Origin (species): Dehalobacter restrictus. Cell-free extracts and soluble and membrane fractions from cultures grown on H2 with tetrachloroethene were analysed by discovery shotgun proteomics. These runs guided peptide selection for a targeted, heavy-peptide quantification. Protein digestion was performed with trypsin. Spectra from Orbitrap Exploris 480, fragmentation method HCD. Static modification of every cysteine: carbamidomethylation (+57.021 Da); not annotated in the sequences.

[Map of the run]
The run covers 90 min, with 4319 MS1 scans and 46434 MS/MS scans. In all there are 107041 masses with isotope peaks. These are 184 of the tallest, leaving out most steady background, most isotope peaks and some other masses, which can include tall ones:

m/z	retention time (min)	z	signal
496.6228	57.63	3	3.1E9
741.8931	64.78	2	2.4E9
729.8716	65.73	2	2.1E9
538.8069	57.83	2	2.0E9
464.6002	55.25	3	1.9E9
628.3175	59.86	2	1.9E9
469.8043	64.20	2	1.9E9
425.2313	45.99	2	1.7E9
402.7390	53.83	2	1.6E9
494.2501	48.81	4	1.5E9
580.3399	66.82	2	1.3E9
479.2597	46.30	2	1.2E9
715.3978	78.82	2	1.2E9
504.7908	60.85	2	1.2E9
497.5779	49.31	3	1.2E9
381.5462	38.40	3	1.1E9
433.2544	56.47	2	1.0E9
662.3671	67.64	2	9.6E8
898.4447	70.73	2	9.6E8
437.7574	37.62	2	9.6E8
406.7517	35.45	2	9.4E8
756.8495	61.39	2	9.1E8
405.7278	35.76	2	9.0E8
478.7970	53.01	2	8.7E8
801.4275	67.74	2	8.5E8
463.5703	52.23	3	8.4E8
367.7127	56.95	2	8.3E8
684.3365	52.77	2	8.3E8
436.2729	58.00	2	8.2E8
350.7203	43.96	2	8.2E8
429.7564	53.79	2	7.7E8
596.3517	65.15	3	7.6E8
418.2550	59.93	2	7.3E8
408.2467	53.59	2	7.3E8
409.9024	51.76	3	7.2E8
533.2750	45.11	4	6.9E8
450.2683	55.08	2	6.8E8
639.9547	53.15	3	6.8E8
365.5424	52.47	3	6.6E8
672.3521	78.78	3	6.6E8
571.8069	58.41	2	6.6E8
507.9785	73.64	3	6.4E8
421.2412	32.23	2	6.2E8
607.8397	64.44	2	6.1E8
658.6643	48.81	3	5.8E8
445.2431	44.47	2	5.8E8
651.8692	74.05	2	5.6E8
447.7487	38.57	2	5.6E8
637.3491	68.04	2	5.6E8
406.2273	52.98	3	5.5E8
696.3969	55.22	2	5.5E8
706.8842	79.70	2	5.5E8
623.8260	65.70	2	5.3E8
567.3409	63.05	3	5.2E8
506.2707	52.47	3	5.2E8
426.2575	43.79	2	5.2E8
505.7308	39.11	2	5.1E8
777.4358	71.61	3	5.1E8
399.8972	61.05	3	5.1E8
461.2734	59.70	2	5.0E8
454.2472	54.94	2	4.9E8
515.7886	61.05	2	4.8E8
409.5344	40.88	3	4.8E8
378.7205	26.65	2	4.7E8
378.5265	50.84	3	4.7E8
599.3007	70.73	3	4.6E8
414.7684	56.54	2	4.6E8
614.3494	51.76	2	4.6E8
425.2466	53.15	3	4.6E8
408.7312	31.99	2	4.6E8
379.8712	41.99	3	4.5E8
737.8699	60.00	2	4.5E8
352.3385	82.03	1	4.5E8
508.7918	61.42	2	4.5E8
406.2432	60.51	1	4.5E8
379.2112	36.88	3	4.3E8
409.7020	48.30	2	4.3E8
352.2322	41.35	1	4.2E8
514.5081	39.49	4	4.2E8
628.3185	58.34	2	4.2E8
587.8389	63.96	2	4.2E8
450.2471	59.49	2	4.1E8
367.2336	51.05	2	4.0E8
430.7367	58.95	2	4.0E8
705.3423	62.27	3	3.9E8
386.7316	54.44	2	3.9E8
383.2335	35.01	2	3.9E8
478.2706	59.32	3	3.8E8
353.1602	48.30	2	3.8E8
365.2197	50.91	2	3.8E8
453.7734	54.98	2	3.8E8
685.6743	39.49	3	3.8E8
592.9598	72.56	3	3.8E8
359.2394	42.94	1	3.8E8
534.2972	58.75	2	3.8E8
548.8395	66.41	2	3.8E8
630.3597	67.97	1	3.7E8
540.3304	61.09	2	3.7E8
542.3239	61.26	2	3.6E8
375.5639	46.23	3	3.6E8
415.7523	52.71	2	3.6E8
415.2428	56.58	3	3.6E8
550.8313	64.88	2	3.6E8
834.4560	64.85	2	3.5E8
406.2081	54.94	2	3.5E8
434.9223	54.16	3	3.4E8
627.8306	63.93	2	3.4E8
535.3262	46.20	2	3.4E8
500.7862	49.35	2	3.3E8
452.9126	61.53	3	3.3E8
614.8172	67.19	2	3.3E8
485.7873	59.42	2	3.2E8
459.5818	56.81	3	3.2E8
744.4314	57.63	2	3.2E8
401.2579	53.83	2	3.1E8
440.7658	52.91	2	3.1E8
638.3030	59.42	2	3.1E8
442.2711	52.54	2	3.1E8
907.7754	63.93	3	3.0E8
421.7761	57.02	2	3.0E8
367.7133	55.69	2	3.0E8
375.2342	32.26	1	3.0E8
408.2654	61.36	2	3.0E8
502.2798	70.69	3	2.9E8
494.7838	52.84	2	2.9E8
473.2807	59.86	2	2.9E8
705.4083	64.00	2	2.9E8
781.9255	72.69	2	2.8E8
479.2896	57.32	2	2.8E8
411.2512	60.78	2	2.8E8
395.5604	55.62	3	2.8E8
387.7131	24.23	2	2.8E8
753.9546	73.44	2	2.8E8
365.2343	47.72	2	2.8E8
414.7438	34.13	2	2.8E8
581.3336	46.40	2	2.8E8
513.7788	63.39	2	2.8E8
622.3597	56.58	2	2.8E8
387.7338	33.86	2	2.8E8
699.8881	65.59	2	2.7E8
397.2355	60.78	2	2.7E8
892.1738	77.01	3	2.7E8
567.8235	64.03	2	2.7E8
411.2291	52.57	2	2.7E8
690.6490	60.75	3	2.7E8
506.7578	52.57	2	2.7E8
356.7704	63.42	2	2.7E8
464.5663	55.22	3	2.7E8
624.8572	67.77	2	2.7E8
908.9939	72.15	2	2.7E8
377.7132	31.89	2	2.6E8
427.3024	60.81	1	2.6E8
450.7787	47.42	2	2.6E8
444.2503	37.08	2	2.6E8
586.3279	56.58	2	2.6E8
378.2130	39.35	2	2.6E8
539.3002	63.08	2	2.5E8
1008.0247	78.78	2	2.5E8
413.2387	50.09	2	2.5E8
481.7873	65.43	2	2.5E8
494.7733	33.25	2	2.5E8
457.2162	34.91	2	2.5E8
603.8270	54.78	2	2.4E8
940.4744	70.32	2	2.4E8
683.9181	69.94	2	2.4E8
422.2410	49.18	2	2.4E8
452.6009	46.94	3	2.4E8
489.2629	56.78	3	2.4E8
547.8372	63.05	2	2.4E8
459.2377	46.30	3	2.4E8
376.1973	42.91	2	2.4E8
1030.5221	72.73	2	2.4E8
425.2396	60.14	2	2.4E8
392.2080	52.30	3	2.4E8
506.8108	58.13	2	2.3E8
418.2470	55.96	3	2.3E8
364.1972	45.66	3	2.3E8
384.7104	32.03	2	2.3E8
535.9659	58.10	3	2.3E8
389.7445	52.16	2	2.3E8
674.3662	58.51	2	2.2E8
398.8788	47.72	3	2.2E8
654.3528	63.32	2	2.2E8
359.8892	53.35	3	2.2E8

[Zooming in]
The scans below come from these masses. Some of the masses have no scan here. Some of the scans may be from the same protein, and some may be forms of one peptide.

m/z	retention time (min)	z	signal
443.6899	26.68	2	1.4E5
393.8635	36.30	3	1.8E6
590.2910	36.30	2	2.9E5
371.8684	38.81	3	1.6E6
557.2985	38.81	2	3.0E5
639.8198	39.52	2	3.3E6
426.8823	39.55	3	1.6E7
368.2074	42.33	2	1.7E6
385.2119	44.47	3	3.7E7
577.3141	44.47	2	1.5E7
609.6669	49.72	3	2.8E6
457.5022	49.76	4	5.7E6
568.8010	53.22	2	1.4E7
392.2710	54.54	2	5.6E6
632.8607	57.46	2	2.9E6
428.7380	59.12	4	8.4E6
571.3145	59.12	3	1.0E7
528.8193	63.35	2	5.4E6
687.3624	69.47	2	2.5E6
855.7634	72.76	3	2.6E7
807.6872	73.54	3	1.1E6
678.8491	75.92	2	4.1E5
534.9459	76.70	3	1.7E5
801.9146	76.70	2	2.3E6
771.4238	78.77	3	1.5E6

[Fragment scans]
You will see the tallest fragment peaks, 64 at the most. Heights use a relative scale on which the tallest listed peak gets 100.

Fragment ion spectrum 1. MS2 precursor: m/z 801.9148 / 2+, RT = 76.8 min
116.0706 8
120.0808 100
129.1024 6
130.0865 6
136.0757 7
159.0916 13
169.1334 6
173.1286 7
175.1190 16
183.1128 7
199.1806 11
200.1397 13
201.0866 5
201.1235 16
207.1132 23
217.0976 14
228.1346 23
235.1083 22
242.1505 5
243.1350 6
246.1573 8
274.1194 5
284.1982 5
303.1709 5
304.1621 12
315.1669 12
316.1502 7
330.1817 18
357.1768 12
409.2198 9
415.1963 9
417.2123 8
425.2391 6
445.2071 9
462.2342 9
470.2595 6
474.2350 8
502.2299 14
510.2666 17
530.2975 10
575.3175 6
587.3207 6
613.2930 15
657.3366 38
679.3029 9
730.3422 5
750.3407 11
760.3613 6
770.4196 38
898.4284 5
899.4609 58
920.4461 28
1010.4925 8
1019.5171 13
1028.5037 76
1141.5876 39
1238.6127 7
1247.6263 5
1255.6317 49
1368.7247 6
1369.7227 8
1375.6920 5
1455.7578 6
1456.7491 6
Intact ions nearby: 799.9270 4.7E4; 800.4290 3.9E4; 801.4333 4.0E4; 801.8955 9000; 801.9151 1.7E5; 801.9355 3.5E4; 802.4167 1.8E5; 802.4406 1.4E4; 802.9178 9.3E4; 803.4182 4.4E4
Fragment ions: 120.08 is F immonium; 1028.50 is y8; 899.46 is y7; 1255.63 is y10; 1141.59 is y9; 657.34 is y5; 770.42 is y6; 228.13 is int LN; 207.11 is a2; 235.11 is b2; 330.18 is b3-H2O; 510.27 is y4; 175.12 is y1; 201.12 is int SL; 217.10 is b2-H2O; 200.14 is int LN-CO; 315.17 is int SLN; 357.18 is int NLE; 462.23 is b4; 409.22 is y3; 445.21 is b4-NH3; 1010.49 is y8-H2O; 246.16 is y2; 1369.72 is y11 13C; 183.11 is int SL-H2O; 1238.61 is y10-NH3; 136.08 is Y immonium; 173.13 is int SL-CO; 243.14 is int LE; 470.26 is int LNLE; 575.32 is b5; 1456.75 is y12 13C; 1455.76 is y12; 1368.72 is y11
First choice: FSLNLEELFTYAR (confident, 99%)
Protein: Oligopeptidase F (pepF, A0A857DHE3)

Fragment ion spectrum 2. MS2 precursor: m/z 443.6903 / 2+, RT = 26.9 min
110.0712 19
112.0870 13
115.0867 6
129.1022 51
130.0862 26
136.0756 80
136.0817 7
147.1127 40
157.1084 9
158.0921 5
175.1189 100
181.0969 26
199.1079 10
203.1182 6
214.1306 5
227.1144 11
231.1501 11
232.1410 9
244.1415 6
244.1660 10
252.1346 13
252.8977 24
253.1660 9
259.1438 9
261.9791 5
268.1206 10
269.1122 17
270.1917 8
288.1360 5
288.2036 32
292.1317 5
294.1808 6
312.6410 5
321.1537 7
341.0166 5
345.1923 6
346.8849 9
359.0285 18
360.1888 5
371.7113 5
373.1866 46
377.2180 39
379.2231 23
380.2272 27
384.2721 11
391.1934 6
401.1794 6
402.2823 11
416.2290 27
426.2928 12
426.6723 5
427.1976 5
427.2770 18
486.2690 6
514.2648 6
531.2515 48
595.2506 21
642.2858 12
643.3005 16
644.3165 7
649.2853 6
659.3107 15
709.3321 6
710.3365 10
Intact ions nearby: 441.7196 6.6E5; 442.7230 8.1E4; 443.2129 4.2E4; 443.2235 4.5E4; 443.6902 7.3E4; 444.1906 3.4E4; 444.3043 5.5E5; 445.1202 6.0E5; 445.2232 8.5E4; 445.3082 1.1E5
Fragment ions: none
First choice: unidentified

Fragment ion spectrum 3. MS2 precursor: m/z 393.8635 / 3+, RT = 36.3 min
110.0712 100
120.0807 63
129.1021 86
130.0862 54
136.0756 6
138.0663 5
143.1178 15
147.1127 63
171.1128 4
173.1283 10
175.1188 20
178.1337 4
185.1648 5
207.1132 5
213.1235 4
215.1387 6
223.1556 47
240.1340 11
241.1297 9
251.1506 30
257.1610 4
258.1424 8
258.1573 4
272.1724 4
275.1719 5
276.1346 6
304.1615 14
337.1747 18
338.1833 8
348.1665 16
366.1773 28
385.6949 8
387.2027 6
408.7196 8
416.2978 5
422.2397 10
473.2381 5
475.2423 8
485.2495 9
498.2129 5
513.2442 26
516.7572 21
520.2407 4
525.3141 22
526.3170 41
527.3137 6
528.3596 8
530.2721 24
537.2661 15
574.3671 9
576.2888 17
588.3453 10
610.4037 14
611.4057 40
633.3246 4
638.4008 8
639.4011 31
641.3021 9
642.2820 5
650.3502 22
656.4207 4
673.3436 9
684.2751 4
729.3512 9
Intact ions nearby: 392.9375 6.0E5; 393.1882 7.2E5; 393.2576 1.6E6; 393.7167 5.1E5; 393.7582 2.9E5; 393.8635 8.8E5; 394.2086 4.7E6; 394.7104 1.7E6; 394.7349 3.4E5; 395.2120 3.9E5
Fragment ions: 120.08 is F immonium; 516.76 is y8²⁺; 175.12 is y1; 304.16 is y2; 408.72 is y6²⁺; 207.11 is a2; 473.24 is y7²⁺
First choice: FSEIRQDER (fairly confident, 90%)
Protein: Oligopeptidase F (pepF, A0A857DHE3)

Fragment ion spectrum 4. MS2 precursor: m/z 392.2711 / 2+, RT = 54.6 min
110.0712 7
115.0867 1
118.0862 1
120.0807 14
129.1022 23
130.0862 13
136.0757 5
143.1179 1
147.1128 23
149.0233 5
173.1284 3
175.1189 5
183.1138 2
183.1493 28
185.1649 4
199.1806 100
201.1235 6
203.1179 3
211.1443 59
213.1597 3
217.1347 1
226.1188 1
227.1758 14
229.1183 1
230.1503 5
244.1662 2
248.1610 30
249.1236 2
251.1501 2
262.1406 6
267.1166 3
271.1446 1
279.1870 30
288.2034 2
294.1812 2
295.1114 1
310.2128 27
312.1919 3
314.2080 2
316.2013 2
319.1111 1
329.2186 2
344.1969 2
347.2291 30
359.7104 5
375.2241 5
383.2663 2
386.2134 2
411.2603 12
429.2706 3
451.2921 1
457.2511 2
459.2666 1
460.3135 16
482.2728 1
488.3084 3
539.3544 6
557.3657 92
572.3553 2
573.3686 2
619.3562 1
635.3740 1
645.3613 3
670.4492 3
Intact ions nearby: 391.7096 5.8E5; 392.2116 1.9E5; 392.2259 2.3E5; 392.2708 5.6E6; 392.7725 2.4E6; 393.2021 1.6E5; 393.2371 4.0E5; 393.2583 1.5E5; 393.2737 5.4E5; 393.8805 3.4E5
Fragment ions: 199.18 is a2; 557.37 is y5; 211.14 is int IP; 279.19 is y5²⁺; 248.16 is y2; 347.23 is y3; 183.15 is int IP-CO; 310.21 is int PLV; 129.10 is y1-H2O; 147.11 is y1; 460.31 is y4; 227.18 is b2; 130.09 is y1-NH3; 411.26 is int PLVT; 539.35 is y5-H2O; 201.12 is int VT; 230.15 is y2-H2O; 185.16 is int LV-CO; 173.13 is int VT-CO; 670.45 is y6; 213.16 is int LV; 329.22 is y3-H2O; 183.11 is int VT-H2O; 383.27 is precursor-H2O²⁺; 314.21 is int LVT
First choice: IIPLVTK (confident, 98%)
Protein: Molybdopterin molybdenumtransferase (GQ588_12070, A0A857DLS2)

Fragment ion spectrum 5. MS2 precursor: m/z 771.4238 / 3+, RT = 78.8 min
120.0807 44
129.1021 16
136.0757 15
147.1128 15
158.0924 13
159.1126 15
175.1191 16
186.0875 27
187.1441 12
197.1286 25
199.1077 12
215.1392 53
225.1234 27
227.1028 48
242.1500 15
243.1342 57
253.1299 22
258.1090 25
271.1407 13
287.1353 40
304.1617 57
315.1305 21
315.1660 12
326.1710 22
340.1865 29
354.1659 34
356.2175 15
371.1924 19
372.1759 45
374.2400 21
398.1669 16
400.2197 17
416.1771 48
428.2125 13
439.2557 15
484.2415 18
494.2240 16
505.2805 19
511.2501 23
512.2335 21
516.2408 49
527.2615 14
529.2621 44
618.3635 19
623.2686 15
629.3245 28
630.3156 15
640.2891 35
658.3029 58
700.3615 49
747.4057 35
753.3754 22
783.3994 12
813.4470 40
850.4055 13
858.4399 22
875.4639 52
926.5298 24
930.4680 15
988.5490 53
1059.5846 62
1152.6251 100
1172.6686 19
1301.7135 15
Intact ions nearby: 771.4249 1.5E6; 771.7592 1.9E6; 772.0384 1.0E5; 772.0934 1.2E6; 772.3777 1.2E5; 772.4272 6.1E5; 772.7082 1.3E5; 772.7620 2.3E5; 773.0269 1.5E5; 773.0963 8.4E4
Fragment ions: 1152.63 is y10; 304.16 is y2; 700.36 is y6; 516.24 is y4; 120.08 is F immonium; 813.45 is y7; 287.14 is y2-NH3; 340.19 is int PEI; 629.32 is y5; 926.53 is y8; 326.17 is int VPE; 175.12 is y1; 930.47 is b10-H2O; 356.22 is int EIL; 159.11 is a2; 439.26 is int IVPE; 158.09 is y1-NH3; 315.17 is b3; 783.40 is b9-H2O
First choice: SVQAGSALSFIVPEILAIPDER (fairly confident, 90%)
Protein: Oligopeptidase F (pepF, A0A857DHE3)

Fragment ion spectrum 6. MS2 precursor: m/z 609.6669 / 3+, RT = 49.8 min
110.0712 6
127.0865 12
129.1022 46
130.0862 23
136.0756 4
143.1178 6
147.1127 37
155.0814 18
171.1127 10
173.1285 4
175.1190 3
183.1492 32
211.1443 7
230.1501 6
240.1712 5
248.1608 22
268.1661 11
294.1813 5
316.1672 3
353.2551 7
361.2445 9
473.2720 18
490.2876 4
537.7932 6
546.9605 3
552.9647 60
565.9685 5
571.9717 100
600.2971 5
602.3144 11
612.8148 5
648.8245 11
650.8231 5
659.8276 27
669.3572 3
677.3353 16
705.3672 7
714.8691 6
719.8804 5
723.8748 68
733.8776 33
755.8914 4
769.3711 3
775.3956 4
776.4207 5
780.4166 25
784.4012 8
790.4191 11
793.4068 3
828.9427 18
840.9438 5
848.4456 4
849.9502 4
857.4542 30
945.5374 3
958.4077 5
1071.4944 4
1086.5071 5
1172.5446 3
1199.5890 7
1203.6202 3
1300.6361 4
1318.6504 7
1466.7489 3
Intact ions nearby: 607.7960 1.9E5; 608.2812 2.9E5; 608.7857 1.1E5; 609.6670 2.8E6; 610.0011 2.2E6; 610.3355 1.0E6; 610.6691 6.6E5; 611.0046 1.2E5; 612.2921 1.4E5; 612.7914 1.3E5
Fragment ions: 571.97 is y15³⁺; 723.87 is y12²⁺; 552.96 is y14³⁺; 129.10 is y1-H2O; 147.11 is y1; 733.88 is b13²⁺; 183.15 is int PI-CO; 857.45 is y15²⁺; 659.83 is y11²⁺; 780.42 is y13²⁺; 130.09 is y1-NH3; 248.16 is y2; 473.27 is y8²⁺; 155.08 is int GP; 828.94 is y14²⁺; 127.09 is int GP-CO; 602.31 is y10²⁺; 268.17 is b3; 790.42 is b14²⁺; 171.11 is b2; 361.24 is y3; 211.14 is int PI; 1318.65 is y11; 143.12 is a2; 714.87 is y12-H2O²⁺; 230.15 is y2-H2O; 537.79 is y9²⁺; 240.17 is a3; 650.82 is y11-H2O²⁺; 612.81 is b11²⁺; 840.94 is b15²⁺; 848.45 is y15-H2O²⁺; 1300.64 is y11-H2O; 490.29 is y4; 1466.75 is b13; 1203.62 is y10; 669.36 is b12²⁺; 945.54 is y8
First choice: IGPIKDEEGREIELTK (confident, 99%)
Protein: Oligopeptidase F (pepF, A0A857DHE3)

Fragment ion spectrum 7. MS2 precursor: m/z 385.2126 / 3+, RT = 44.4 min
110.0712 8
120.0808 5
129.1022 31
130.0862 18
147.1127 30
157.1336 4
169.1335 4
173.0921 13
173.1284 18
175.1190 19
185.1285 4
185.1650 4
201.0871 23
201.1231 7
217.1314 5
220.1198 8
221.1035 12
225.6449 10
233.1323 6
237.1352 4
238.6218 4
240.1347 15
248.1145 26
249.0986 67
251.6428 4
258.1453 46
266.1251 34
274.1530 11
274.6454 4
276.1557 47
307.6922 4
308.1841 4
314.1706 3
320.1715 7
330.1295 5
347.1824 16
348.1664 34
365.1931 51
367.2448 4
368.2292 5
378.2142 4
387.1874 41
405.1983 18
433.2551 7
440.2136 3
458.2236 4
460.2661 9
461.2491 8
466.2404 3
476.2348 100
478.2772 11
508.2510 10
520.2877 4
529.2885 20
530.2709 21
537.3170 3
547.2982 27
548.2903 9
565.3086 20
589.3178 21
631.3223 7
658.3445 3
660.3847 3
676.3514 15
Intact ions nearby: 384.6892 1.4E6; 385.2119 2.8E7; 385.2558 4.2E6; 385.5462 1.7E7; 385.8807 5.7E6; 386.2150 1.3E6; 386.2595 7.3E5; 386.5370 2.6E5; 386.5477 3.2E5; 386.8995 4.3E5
Fragment ions: 476.23 is y4; 249.10 is b2-NH3; 365.19 is b3; 276.16 is y2; 258.15 is y2-H2O; 387.19 is y3-H2O; 266.13 is b2; 348.17 is b3-NH3; 129.10 is y1-H2O; 147.11 is y1; 547.30 is b5-H2O; 248.11 is b2-H2O; 201.09 is int AE; 589.32 is y5; 565.31 is b5; 405.20 is y3; 173.13 is int LS-CO; 130.09 is y1-NH3; 347.18 is b3-H2O; 676.35 is y6; 173.09 is int AE-CO; 274.15 is b5-H2O²⁺; 478.28 is b4; 460.27 is b4-H2O; 461.25 is b4-NH3; 110.07 is H immonium; 201.12 is int LS; 330.13 is int AEE; 237.14 is int HV; 185.13 is int LA; 238.62 is y4²⁺; 458.22 is y4-H2O; 157.13 is int LA-CO; 274.65 is b5-NH3²⁺; 314.17 is int LAE; 660.38 is b6-H2O; 658.34 is y6-H2O; 537.32 is a5
First choice: QHVLSLAEEK (confident, 99%)
Protein: Oligopeptidase F (pepF, A0A857DHE3)

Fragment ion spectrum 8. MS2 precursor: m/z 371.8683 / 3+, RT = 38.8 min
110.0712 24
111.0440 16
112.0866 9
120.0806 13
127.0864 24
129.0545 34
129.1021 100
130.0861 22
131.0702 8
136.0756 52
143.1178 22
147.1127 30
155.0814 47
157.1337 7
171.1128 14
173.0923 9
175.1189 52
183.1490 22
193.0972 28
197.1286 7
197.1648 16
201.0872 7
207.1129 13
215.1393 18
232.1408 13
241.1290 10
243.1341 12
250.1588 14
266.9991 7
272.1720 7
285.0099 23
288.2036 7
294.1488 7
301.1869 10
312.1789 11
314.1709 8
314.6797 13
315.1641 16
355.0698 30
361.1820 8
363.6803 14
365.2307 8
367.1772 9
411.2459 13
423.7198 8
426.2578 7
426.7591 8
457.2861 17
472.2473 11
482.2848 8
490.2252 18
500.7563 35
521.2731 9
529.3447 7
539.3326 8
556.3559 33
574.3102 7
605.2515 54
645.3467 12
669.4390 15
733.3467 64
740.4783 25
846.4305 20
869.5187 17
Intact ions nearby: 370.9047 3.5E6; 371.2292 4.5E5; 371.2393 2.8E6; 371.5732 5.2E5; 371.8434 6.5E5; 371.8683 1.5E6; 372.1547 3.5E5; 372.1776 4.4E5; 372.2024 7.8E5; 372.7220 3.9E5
Relative to scan 6, this peptide measures about 713.40 Da lighter. Shared peaks include that scan's b2. Moved by the same mass, divided by the ion's charge: scan 6's y8 to 232.14 (y2 here), y10 to 490.23 (y4 here), y11 to 605.25 (y5 here), y12²⁺ to 367.18 (y6²⁺ here), y13²⁺ to 423.72 (y7²⁺ here).
Fragment ions: 733.35 is y6; 605.25 is y5; 175.12 is y1; 500.76 is y9²⁺; 143.12 is a2; 846.43 is y7; 490.23 is y4; 315.16 is y8³⁺; 171.11 is b2; 232.14 is y2; 472.25 is y8²⁺; 112.09 is R-NH3 immonium; 367.18 is y6²⁺; 361.18 is y3; 423.72 is y7²⁺
First choice: IGPIKDEEGR (confident, 99%)
Protein: Oligopeptidase F (pepF, A0A857DHE3)
Another precursor seems to contribute: KIEAIVRPGK (3+, m/z 370.90): 147.11 is y1; 301.19 is y3; 457.29 is y4; 556.36 is y5; 669.44 is y6; 740.48 is y7; 869.52 is y8

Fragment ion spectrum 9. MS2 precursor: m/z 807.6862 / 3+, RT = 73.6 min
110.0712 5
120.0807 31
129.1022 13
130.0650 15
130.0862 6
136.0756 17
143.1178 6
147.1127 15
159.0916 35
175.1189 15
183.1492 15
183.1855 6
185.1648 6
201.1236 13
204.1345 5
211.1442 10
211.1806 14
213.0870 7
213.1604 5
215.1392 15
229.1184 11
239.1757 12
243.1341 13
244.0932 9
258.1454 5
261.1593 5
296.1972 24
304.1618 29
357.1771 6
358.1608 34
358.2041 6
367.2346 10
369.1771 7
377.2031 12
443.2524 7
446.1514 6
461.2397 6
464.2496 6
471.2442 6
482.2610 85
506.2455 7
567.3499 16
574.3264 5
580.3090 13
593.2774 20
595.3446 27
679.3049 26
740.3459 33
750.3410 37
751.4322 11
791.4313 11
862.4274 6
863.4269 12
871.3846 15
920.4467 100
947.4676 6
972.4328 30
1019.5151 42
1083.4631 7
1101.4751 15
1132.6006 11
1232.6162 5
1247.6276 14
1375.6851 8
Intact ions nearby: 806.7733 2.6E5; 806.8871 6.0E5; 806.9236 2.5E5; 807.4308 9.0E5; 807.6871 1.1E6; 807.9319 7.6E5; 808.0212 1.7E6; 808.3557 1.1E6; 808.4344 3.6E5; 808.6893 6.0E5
Fragment ions: 159.09 is W immonium; 358.16 is b3; 740.35 is y6; 120.08 is F immonium; 972.43 is y8; 593.28 is y5; 871.38 is y7; 147.11 is y1; 215.14 is a2; 1101.48 is y9; 243.13 is b2; 129.10 is y1-H2O; 377.20 is y3; 506.25 is y4; 443.25 is a4; 1083.46 is y9-H2O; 446.15 is int SDQD; 471.24 is b4; 130.09 is y1-NH3; 258.15 is y2-H2O
First choice: LEDIFASDQDWETMFSETEK (confident, 99%)
Protein: Oligopeptidase F (pepF, A0A857DHE3)

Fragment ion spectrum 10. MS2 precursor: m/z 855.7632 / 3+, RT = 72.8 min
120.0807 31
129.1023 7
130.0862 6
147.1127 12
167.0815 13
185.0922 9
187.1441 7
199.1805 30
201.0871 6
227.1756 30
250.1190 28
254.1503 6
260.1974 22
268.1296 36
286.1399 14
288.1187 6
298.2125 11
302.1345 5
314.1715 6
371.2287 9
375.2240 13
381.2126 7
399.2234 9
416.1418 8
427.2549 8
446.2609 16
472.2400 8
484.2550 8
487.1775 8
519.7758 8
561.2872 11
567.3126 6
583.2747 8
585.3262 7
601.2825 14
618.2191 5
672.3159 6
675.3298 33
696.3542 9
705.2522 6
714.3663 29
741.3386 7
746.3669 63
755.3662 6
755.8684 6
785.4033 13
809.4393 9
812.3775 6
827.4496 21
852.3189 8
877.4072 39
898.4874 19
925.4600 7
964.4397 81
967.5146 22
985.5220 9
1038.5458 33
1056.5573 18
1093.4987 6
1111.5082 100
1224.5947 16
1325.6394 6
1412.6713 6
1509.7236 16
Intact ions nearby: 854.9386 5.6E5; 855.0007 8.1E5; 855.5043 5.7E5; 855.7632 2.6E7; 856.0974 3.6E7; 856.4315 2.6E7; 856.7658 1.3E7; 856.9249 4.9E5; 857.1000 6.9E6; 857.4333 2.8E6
Fragment ions: 1111.51 is y10; 964.44 is y9; 746.37 is y7; 877.41 is y8; 268.13 is int PST-H2O; 1038.55 is b11-H2O; 675.33 is y6; 120.08 is F immonium; 227.18 is b2; 199.18 is a2; 714.37 is b7; 260.20 is y2; 967.51 is b10-H2O; 827.45 is b8; 898.49 is b9; 1056.56 is b11; 446.26 is y4; 1224.59 is y11; 1509.72 is y14; 286.14 is int PST; 375.22 is y3; 167.08 is int PS-H2O; 147.11 is y1; 298.21 is b3; 561.29 is y5; 185.09 is int PS; 696.35 is b7-H2O; 399.22 is int PSTI; 809.44 is b8-H2O; 985.52 is b10; 416.14 is int NDAD; 427.25 is b4; 585.33 is b6; 129.10 is y1-H2O; 1325.64 is y12; 130.09 is y1-NH3; 1093.50 is y10-H2O; 201.09 is int AE; 567.31 is b6-H2O; 314.17 is int LAE; 755.87 is y14²⁺ 13C; 1412.67 is y13; 755.37 is y14²⁺; 288.12 is int ETG; 302.13 is int AET
First choice: ILAETGELASAPSTIFSMANDADLK (confident, 99%)
Protein: Oligopeptidase F (pepF, A0A857DHE3)

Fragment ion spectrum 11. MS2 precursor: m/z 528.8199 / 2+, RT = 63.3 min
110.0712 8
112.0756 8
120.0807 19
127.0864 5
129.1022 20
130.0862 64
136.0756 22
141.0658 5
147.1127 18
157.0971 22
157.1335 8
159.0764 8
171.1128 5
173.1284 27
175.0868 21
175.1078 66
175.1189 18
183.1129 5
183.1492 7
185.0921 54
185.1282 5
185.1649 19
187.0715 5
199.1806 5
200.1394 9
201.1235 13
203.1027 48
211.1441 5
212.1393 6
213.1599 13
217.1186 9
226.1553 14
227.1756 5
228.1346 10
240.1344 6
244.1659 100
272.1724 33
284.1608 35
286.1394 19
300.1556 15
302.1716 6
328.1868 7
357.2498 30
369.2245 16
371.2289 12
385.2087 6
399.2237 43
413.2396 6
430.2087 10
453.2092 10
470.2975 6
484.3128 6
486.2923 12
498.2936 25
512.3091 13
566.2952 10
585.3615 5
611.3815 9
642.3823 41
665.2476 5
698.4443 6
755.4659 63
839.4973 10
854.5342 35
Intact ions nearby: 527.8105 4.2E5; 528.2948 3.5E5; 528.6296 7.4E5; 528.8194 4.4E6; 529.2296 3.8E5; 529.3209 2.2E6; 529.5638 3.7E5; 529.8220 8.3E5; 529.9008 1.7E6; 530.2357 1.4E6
Fragment ions: 244.17 is y2; 175.11 is a2; 130.09 is y1-NH3; 755.47 is y7; 185.09 is b2-H2O; 203.10 is b2; 399.22 is int VLDA; 642.38 is y6; 284.16 is b3-H2O; 854.53 is y8; 357.25 is y3; 173.13 is int TV-CO; 129.10 is y1-H2O; 286.14 is int DAV; 185.16 is int VL-CO; 147.11 is y1; 300.16 is int LDA; 226.16 is y2-H2O; 213.16 is int VL; 201.12 is int TV; 159.08 is int DA-CO; 183.15 is int LP-CO; 328.19 is int VLD; 302.17 is b3; 187.07 is int DA; 183.11 is int TV-H2O; 211.14 is int LP; 171.11 is int AV
First choice: TTVLDAVLPK (confident, 99%)
Protein: Molybdopterin molybdenumtransferase (GQ588_12070, A0A857DLS2)

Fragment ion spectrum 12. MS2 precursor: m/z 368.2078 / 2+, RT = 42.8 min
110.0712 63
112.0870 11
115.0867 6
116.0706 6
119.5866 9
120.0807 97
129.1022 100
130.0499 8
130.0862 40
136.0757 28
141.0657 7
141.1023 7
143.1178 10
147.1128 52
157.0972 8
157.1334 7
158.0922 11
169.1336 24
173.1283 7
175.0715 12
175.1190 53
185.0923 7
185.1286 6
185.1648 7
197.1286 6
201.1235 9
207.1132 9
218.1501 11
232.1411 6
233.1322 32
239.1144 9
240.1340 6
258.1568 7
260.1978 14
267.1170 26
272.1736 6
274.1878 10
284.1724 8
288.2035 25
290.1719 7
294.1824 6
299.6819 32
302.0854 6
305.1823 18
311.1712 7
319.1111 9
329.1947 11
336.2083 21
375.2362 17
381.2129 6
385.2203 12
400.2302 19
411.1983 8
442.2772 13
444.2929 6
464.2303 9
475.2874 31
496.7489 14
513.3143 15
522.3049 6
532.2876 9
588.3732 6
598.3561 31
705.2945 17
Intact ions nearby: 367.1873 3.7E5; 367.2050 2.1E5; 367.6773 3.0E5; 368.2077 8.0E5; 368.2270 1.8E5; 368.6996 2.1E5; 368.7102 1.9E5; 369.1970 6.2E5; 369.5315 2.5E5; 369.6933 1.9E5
Fragment ions: 129.10 is y1-H2O; 147.11 is y1; 130.09 is y1-NH3; 233.13 is a2; 475.29 is y5; 336.21 is precursor-CH4SO²⁺; 305.18 is y3; 218.15 is y2; 201.12 is y2-NH3; 197.13 is b2-CH4SO; 588.37 is y6
First choice: M[Oxidation]IGLSAK (fairly confident, 90%)
Protein: Oligopeptidase F (pepF, A0A857DHE3)

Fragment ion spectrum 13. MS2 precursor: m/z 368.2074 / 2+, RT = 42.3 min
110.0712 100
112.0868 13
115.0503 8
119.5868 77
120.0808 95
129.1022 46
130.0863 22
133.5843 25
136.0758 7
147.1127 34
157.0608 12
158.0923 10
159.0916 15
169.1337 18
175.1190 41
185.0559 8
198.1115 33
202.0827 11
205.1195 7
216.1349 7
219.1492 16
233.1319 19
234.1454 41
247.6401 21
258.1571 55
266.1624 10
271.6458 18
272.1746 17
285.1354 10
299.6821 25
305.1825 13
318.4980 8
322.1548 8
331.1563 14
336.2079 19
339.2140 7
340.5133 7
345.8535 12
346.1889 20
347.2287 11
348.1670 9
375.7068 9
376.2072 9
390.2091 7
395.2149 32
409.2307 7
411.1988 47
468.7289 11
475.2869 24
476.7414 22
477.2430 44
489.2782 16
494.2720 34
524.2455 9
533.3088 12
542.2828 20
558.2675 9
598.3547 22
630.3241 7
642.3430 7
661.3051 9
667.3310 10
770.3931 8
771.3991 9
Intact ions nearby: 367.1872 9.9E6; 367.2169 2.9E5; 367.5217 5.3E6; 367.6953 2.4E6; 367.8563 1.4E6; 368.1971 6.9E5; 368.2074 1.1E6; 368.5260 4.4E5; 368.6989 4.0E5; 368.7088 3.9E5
Fragment ions: 129.10 is y1-H2O; 147.11 is y1; 475.29 is y5; 130.09 is y1-NH3; 233.13 is a2; 336.21 is precursor-CH4SO²⁺; 305.18 is y3
First choice: M[Oxidation]IGLSAK (tentative, 40%) / something else (tentative, 60%)
Protein: Oligopeptidase F (pepF, A0A857DHE3), if the peptide is right

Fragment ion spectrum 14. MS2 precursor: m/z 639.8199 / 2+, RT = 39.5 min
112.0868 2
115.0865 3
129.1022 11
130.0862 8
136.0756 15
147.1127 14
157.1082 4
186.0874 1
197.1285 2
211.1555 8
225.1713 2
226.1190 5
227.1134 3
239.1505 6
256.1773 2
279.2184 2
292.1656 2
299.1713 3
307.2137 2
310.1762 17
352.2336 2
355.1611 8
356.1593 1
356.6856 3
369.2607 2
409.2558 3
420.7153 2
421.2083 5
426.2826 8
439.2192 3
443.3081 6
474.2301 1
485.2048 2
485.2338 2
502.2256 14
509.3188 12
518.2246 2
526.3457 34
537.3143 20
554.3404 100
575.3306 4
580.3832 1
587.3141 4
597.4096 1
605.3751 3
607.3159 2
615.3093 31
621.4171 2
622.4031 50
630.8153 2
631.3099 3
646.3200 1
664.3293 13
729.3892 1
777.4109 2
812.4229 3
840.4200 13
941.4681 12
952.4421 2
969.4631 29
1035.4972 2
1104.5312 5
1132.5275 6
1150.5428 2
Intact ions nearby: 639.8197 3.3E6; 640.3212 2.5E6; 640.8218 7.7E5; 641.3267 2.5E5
Fragment ions: 615.31 is b5; 969.46 is b8; 310.18 is y2; 136.08 is Y immonium; 502.23 is b4; 147.11 is y1; 664.33 is y5; 840.42 is b7; 941.47 is a8; 129.10 is y1-H2O; 355.16 is int PQE; 130.09 is y1-NH3; 1132.53 is b9; 421.21 is y3-H2O; 1104.53 is a9; 587.31 is a5; 812.42 is a7; 439.22 is y3; 356.69 is b6²⁺; 631.31 is precursor-NH3²⁺; 227.11 is b2-NH3; 112.09 is R-NH3 immonium; 292.17 is y2-H2O; 630.82 is precursor-H2O²⁺; 420.72 is b7²⁺; 485.23 is b8²⁺; 518.22 is int PQEY; 952.44 is b8-NH3; 777.41 is y6; 1035.50 is y8; 646.32 is y5-H2O; 474.23 is a4; 356.16 is b3-NH3
First choice: SREEIPQEYK (confident, 99%)
Protein: Oligopeptidase F (pepF, A0A857DHE3)

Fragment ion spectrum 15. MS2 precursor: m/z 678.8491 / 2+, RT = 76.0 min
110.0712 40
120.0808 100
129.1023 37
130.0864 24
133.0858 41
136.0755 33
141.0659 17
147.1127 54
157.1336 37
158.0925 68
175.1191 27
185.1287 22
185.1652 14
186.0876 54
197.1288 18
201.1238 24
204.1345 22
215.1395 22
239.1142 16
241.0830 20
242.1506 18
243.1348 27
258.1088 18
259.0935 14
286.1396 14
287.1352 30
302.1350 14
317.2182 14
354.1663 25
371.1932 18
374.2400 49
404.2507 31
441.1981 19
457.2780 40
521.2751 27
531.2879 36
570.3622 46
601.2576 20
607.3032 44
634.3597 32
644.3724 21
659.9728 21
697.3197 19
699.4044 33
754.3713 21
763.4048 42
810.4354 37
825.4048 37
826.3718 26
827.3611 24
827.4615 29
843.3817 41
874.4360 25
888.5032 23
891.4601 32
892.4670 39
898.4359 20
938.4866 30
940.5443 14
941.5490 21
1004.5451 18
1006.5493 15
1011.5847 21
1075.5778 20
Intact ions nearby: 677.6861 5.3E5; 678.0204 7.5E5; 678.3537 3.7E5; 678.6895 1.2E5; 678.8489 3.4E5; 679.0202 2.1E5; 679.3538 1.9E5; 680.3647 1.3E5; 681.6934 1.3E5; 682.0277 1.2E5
Fragment ions: 147.11 is y1; 129.10 is y1-H2O; 404.25 is y4; 130.09 is y1-NH3; 888.50 is y8; 204.13 is y2; 241.08 is b2; 317.22 is y3
First choice: [Gln->pyro-Glu]-QEDIEELLSLGK (fairly confident, 90%)
Protein: Molybdopterin molybdenumtransferase (GQ588_12070, A0A857DLS2)
Another precursor seems to contribute: SDVINQINNVLAFPGMFR (3+, m/z 679.02): 175.12 is y1; 302.14 is b3; 607.30 is y5; 754.37 is y6; 825.40 is y7; 938.49 is y8

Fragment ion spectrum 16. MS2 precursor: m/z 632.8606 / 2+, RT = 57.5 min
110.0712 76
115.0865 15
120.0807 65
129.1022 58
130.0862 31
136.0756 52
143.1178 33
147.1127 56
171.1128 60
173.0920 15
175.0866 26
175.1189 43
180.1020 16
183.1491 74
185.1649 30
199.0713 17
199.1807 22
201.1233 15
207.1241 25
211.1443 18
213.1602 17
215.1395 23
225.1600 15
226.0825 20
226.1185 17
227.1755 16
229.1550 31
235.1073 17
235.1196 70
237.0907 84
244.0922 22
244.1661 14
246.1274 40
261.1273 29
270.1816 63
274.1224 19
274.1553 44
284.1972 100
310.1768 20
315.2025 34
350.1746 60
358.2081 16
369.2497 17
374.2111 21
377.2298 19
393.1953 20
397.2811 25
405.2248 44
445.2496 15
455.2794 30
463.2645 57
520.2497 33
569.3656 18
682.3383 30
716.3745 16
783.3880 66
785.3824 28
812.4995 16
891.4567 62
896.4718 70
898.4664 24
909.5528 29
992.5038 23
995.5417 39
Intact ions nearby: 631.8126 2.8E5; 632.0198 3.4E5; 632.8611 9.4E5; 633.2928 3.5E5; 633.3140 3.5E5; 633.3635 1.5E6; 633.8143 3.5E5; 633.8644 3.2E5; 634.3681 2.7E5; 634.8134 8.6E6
Fragment ions: 896.47 is y8; 783.39 is y7; 270.18 is b3; 129.10 is a2; 147.11 is y1; 136.08 is Y immonium; 995.54 is y9; 130.09 is y1-NH3; 682.34 is y6; 310.18 is y2; 369.25 is b4
First choice: VGIVITGSEVYK (confident, 99%)
Protein: Molybdopterin molybdenumtransferase (GQ588_12070, A0A857DLS2)

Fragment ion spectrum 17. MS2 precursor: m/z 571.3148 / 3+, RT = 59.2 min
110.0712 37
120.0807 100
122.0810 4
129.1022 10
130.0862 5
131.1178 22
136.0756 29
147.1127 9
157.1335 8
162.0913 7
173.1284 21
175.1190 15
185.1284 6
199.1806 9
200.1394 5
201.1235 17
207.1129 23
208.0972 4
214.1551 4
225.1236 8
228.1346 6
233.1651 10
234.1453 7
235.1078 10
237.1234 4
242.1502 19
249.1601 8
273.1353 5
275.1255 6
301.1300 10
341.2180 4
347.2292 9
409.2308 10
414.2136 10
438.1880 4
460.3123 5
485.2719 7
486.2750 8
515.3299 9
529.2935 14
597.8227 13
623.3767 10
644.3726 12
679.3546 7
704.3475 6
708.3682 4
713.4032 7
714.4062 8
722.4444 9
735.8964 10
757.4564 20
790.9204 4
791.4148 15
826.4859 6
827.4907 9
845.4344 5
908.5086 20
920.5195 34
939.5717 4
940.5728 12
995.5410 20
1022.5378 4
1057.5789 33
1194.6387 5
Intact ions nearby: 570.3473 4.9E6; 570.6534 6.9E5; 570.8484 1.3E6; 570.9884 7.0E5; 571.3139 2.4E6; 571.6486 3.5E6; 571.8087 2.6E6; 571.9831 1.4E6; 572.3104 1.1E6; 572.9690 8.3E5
Fragment ions: 110.07 is H immonium; 920.52 is y7; 1057.58 is y8; 136.08 is Y immonium; 757.46 is y6; 242.15 is b2; 175.12 is y1; 791.41 is y12-NH3²⁺; 529.29 is y8²⁺; 597.82 is y9²⁺; 644.37 is y5; 414.21 is int IYH; 735.90 is y11²⁺; 515.33 is y4; 225.12 is b2-NH3; 679.35 is y10²⁺; 1194.64 is y9; 341.22 is int NIL; 214.16 is a2; 438.19 is int YHH; 790.92 is y12-H2O²⁺
First choice: LQIYHHYLENILR (confident, 99%)
Protein: Oligopeptidase F (pepF, A0A857DHE3)
Another precursor seems to contribute: FSGEVYILSK (2+, m/z 571.81): 147.11 is y1; 234.15 is y2; 235.11 is b2; 347.23 is y3; 460.31 is y4; 623.38 is y5; 722.44 is y6; 908.51 is y8; 995.54 is y9

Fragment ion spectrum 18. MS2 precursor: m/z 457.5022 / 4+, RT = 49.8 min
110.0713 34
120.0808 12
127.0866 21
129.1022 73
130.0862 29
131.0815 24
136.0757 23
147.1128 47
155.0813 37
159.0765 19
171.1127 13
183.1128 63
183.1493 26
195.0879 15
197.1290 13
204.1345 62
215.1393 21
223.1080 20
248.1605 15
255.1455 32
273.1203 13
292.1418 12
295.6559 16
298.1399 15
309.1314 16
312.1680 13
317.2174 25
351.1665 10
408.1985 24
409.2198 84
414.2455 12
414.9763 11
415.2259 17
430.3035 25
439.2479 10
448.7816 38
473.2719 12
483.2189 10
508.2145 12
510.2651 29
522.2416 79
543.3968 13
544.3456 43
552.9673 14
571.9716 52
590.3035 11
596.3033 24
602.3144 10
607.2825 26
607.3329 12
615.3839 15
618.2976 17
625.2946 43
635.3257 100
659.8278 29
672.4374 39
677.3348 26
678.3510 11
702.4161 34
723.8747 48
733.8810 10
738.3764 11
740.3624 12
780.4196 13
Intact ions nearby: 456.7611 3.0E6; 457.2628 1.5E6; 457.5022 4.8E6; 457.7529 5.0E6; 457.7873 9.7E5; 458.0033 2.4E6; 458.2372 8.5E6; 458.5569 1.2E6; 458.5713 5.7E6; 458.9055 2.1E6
The same neutral mass as scan 6, at another charge and at about the same time. Recurring here: that scan's y2, y8²⁺, y10²⁺, y11²⁺, y12²⁺, y13²⁺, y14³⁺ and y15³⁺.
Fragment ions: 129.10 is y1-H2O; 571.97 is y15³⁺; 723.87 is y12²⁺; 147.11 is y1; 659.83 is y11²⁺; 130.09 is y1-NH3; 415.23 is y14⁴⁺ 13C; 248.16 is y2; 552.97 is y14³⁺; 780.42 is y13²⁺; 171.11 is b2; 473.27 is y8²⁺; 414.98 is y14⁴⁺; 602.31 is y10²⁺; 733.88 is b13²⁺
First choice: IGPIKDEEGREIELTK (confident, 99%)
Protein: Oligopeptidase F (pepF, A0A857DHE3)

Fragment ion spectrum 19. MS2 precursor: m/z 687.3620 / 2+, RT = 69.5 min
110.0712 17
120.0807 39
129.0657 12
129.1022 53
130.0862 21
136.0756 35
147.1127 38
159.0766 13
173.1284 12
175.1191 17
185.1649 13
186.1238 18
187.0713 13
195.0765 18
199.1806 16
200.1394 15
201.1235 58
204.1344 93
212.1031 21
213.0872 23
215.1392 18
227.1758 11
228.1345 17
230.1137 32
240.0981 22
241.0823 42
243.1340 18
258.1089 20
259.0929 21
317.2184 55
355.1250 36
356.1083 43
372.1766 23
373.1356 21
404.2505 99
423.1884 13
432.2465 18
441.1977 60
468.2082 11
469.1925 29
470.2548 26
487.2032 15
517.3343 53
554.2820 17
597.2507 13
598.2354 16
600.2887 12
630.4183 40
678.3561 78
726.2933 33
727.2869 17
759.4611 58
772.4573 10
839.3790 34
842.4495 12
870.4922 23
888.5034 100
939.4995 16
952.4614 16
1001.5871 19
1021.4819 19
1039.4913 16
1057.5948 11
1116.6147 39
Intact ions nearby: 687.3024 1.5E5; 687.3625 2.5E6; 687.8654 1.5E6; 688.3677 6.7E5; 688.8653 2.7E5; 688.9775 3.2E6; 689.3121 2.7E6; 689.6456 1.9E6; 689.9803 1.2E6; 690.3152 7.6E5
Compared with scan 15, the neutral mass is about 17.03 Da heavier. The peaks in common include that scan's y1, y2, y3, y4 and y8. Moved by the same mass: scan 15's b2 to 258.11.
Fragment ions: 888.50 is y8; 404.25 is y4; 204.13 is y2; 678.36 is precursor-H2O²⁺; 759.46 is y7; 201.12 is int LS; 317.22 is y3; 517.33 is y5; 129.10 is y1-H2O; 356.11 is b3-NH3; 241.08 is b2-NH3; 630.42 is y6; 1116.61 is y10; 147.11 is y1; 355.13 is b3-H2O; 839.38 is b7-H2O; 726.29 is b6-H2O; 230.11 is a2; 469.19 is b4-NH3; 372.18 is int IEE; 870.49 is y8-H2O; 240.10 is b2-H2O; 259.09 is int EE; 130.09 is y1-NH3; 373.14 is b3; 258.11 is b2; 1001.59 is y9; 243.13 is int IE; 215.14 is int IE-CO; 186.12 is y2-H2O; 598.24 is b5-NH3; 952.46 is b8-H2O; 1039.49 is b9-H2O; 199.18 is int LL-CO; 487.20 is int EDIE; 597.25 is b5-H2O; 173.13 is int LS-CO; 227.18 is int LL; 468.21 is b4-H2O
First choice: QEDIEELLSLGK (confident, 99%)
Protein: Molybdopterin molybdenumtransferase (GQ588_12070, A0A857DLS2)

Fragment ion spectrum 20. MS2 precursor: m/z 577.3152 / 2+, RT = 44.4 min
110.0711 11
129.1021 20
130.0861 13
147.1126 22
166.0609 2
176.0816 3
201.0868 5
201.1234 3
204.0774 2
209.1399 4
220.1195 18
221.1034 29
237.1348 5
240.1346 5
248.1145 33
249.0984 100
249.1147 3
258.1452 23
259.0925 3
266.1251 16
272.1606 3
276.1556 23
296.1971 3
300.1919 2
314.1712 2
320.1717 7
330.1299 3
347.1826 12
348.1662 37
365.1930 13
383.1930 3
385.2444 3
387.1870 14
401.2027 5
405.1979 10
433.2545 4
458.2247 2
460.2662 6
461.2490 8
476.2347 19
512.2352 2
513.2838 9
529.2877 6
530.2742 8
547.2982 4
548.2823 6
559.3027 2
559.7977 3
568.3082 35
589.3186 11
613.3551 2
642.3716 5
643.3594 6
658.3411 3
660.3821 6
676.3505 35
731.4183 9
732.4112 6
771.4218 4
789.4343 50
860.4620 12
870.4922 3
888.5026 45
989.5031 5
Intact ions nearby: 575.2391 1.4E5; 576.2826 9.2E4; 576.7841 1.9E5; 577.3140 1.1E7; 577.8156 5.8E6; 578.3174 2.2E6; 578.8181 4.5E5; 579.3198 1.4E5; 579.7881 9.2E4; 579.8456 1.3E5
The same neutral mass as scan 7, in a different charge state and at about the same time. Recurring here: that scan's b2, b3, y1, y2, y3, y4, y5 and y6.
Fragment ions: 249.10 is b2-NH3; 789.43 is y7; 888.50 is y8; 348.17 is b3-NH3; 676.35 is y6; 568.31 is precursor-H2O²⁺; 248.11 is b2-H2O; 258.15 is y2-H2O; 276.16 is y2; 147.11 is y1; 129.10 is y1-H2O; 476.23 is y4; 266.13 is b2; 387.19 is y3-H2O; 130.09 is y1-NH3; 365.19 is b3; 860.46 is b8-H2O; 347.18 is b3-H2O; 110.07 is H immonium; 589.32 is y5; 405.20 is y3; 513.28 is y9²⁺; 731.42 is b7-H2O; 461.25 is b4-NH3; 460.27 is b4-H2O; 660.38 is b6-H2O; 548.28 is b5-NH3; 989.50 is b9-H2O; 401.20 is int SLAE; 201.09 is int AE; 237.13 is int HV; 771.42 is y7-H2O; 209.14 is int HV-CO; 547.30 is b5-H2O; 201.12 is int LS; 330.13 is int AEE; 259.09 is int EE; 272.16 is int SLA; 658.34 is y6-H2O; 385.24 is int LSLA; 870.49 is y8-H2O; 300.19 is int VLS; 314.17 is int LAE; 458.22 is y4-H2O
First choice: QHVLSLAEEK (confident, 99%)
Protein: Oligopeptidase F (pepF, A0A857DHE3)

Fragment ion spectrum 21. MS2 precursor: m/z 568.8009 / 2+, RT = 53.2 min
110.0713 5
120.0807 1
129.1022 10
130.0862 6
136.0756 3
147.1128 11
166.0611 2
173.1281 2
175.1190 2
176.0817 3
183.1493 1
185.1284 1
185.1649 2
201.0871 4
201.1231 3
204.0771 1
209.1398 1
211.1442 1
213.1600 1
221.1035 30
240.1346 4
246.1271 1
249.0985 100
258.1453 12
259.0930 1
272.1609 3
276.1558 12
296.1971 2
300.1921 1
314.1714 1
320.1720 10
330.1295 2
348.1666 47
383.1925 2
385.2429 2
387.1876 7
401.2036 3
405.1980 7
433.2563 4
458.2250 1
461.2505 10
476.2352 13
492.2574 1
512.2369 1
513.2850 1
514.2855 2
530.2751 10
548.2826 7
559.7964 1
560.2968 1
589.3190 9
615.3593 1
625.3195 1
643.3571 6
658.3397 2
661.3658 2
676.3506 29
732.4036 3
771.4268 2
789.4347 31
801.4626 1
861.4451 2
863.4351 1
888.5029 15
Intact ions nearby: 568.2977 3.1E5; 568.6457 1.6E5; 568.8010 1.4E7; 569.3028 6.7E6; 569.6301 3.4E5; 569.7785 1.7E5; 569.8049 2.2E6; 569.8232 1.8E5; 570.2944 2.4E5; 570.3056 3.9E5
Against scan 20, the neutral mass is about 17.03 Da lighter. Shared peaks include scan 20's y2, y3, y4, y5, y6, y7, y8 and y9²⁺. Moved by the same mass: scan 20's b2 to 249.10, b3 to 348.17.
Fragment ions: 249.10 is b2; 348.17 is b3; 789.43 is y7; 221.10 is a2; 676.35 is y6; 888.50 is y8; 476.24 is y4; 258.15 is y2-H2O; 276.16 is y2; 147.11 is y1; 530.28 is b5-H2O; 461.25 is b4; 129.10 is y1-H2O; 320.17 is a3; 589.32 is y5; 387.19 is y3-H2O; 548.28 is b5; 405.20 is y3; 130.09 is y1-NH3; 643.36 is b6-H2O; 110.07 is H immonium; 433.26 is a4; 201.09 is int AE; 401.20 is int SLAE; 201.12 is int LS; 732.40 is b7; 272.16 is int SLA; 771.43 is y7-H2O; 330.13 is int AEE; 173.13 is int LS-CO; 658.34 is y6-H2O; 185.16 is int VL-CO; 385.24 is int LSLA; 661.37 is b6; 861.45 is b8; 213.16 is int VL; 185.13 is int LA; 300.19 is int VLS; 259.09 is int EE; 314.17 is int LAE; 560.30 is precursor-H2O²⁺ 13C; 559.80 is precursor-H2O²⁺; 458.23 is y4-H2O; 513.29 is y9²⁺
First choice: [Gln->pyro-Glu]-QHVLSLAEEK (confident, 99%)
Protein: Oligopeptidase F (pepF, A0A857DHE3)

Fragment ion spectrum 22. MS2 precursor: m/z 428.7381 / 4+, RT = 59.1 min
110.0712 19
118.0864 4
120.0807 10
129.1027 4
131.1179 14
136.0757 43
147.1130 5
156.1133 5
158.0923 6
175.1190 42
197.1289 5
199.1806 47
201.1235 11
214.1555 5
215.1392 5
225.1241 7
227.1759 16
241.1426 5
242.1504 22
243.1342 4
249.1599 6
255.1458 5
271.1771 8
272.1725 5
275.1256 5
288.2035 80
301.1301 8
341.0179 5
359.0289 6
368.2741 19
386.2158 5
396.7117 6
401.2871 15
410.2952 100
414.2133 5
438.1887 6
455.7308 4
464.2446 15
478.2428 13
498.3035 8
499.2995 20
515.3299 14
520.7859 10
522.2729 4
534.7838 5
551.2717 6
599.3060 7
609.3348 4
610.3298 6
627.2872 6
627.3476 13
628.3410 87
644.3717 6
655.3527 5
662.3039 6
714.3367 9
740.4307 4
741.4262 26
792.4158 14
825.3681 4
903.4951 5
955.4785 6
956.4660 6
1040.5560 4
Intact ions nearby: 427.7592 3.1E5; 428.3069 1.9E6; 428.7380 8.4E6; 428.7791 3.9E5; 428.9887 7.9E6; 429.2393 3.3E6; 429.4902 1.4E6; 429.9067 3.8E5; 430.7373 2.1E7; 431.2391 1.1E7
The same neutral mass as scan 17, in a different charge state and at about the same time. Shared peaks include that scan's b2, y1, y4 and y5.
Fragment ions: 288.20 is y2; 199.18 is int IL-CO; 136.08 is Y immonium; 175.12 is y1; 242.15 is b2; 110.07 is H immonium; 227.18 is int IL; 401.29 is y3; 515.33 is y4; 792.42 is b6; 627.35 is y5-NH3; 478.24 is b7²⁺; 498.30 is y4-NH3; 301.13 is int YH; 271.18 is y2-NH3; 599.31 is b9²⁺; 225.12 is b2-NH3; 158.09 is y1-NH3; 438.19 is int YHH; 396.71 is b6²⁺; 955.48 is b7; 644.37 is y5; 551.27 is int IYHH; 534.78 is b8²⁺; 275.13 is int HH; 655.35 is b5; 903.50 is y7-NH3; 214.16 is a2; 215.14 is int LE-CO; 414.21 is int IYH; 740.43 is y6-NH3; 243.13 is int LE; 1040.56 is y8-NH3
First choice: LQIYHHYLENILR (confident, 99%)
Protein: Oligopeptidase F (pepF, A0A857DHE3)

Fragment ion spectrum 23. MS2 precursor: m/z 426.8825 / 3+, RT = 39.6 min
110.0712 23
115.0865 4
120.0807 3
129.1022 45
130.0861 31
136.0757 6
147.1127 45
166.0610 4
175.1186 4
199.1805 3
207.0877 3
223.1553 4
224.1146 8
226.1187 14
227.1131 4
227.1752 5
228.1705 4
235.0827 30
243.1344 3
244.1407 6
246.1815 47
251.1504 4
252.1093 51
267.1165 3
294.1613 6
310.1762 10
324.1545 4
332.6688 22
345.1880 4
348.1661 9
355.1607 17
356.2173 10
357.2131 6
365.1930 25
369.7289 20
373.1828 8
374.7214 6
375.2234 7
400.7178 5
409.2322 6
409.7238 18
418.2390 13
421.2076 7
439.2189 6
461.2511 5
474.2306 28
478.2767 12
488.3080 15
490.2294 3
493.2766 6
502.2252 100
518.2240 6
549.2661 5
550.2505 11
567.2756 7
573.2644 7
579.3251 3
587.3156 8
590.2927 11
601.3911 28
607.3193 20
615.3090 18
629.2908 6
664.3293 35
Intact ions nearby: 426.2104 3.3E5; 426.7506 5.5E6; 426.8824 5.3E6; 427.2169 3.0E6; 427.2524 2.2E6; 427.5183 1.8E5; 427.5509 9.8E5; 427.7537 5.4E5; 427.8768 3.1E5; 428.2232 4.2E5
Same neutral mass as scan 14, in a different charge state and at about the same time. Shared peaks include that scan's b4, b5, y1, y2, y3 and y5.
Fragment ions: 502.23 is b4; 129.10 is y1-H2O; 147.11 is y1; 664.33 is y5; 130.09 is y1-NH3; 474.23 is a4; 332.67 is y5²⁺; 615.31 is b5; 355.16 is int PQE; 550.25 is y4-NH3; 310.18 is y2; 373.18 is b3; 587.32 is a5; 421.21 is precursor-NH3³⁺; 567.28 is y4; 136.08 is Y immonium; 244.14 is b2; 518.22 is int PQEY; 439.22 is y3; 549.27 is y4-H2O; 227.11 is b2-NH3; 324.15 is y5-NH3²⁺; 345.19 is a3
First choice: SREEIPQEYK (confident, 99%)
Protein: Oligopeptidase F (pepF, A0A857DHE3)
Another precursor seems to contribute: NHILEVK (2+, m/z 426.75): 246.18 is y2; 252.11 is b2; 365.19 is b3; 375.22 is y3; 478.28 is b4; 488.31 is y4; 601.39 is y5; 607.32 is b5

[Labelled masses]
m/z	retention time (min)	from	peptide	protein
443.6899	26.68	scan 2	unknown	-
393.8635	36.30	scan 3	FSEIRQDER	pepF
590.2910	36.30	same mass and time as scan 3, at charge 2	FSEIRQDER	pepF
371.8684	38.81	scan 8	IGPIKDEEGR	pepF
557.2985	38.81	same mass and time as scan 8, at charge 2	IGPIKDEEGR	pepF
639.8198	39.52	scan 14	SREEIPQEYK	pepF
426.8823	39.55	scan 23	SREEIPQEYK	pepF
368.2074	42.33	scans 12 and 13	M[Oxidation]IGLSAK	pepF
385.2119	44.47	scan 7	QHVLSLAEEK	pepF
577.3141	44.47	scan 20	QHVLSLAEEK	pepF
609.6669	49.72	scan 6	IGPIKDEEGREIELTK	pepF
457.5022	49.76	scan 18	IGPIKDEEGREIELTK	pepF
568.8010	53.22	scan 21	[Gln->pyro-Glu]-QHVLSLAEEK	pepF
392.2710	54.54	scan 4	IIPLVTK	Molybdopterin molybdenumtransferase (A0A857DLS2)
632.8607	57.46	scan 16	VGIVITGSEVYK	Molybdopterin molybdenumtransferase (A0A857DLS2)
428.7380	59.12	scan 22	LQIYHHYLENILR	pepF
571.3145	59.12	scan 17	LQIYHHYLENILR	pepF
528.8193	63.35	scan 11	TTVLDAVLPK	Molybdopterin molybdenumtransferase (A0A857DLS2)
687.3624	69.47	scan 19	QEDIEELLSLGK	Molybdopterin molybdenumtransferase (A0A857DLS2)
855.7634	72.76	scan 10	ILAETGELASAPSTIFSMANDADLK	pepF
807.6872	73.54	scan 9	LEDIFASDQDWETMFSETEK	pepF
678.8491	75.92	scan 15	[Gln->pyro-Glu]-QEDIEELLSLGK	Molybdopterin molybdenumtransferase (A0A857DLS2)
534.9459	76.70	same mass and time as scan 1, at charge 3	FSLNLEELFTYAR	pepF
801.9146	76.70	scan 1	FSLNLEELFTYAR	pepF
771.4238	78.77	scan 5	SVQAGSALSFIVPEILAIPDER	pepF

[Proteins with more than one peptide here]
- Scans 1, 3, 5, 6, 7, 8, 9, 10, 12, 14, 17, 18, 20, 21, 22 and 23: 11 peptides of Oligopeptidase F (pepF, A0A857DHE3). These scans cover residues 7-16, 19-45, 67-79, 102-145 and 148-198 of its 599 residues. Scan 13 may belong here too.
- Scans 4, 11, 15, 16 and 19: 4 peptides of Molybdopterin molybdenumtransferase (GQ588_12070, A0A857DLS2). These scans cover residues 39-50, 139-145, 173-184 and 294-303 of its 339 residues.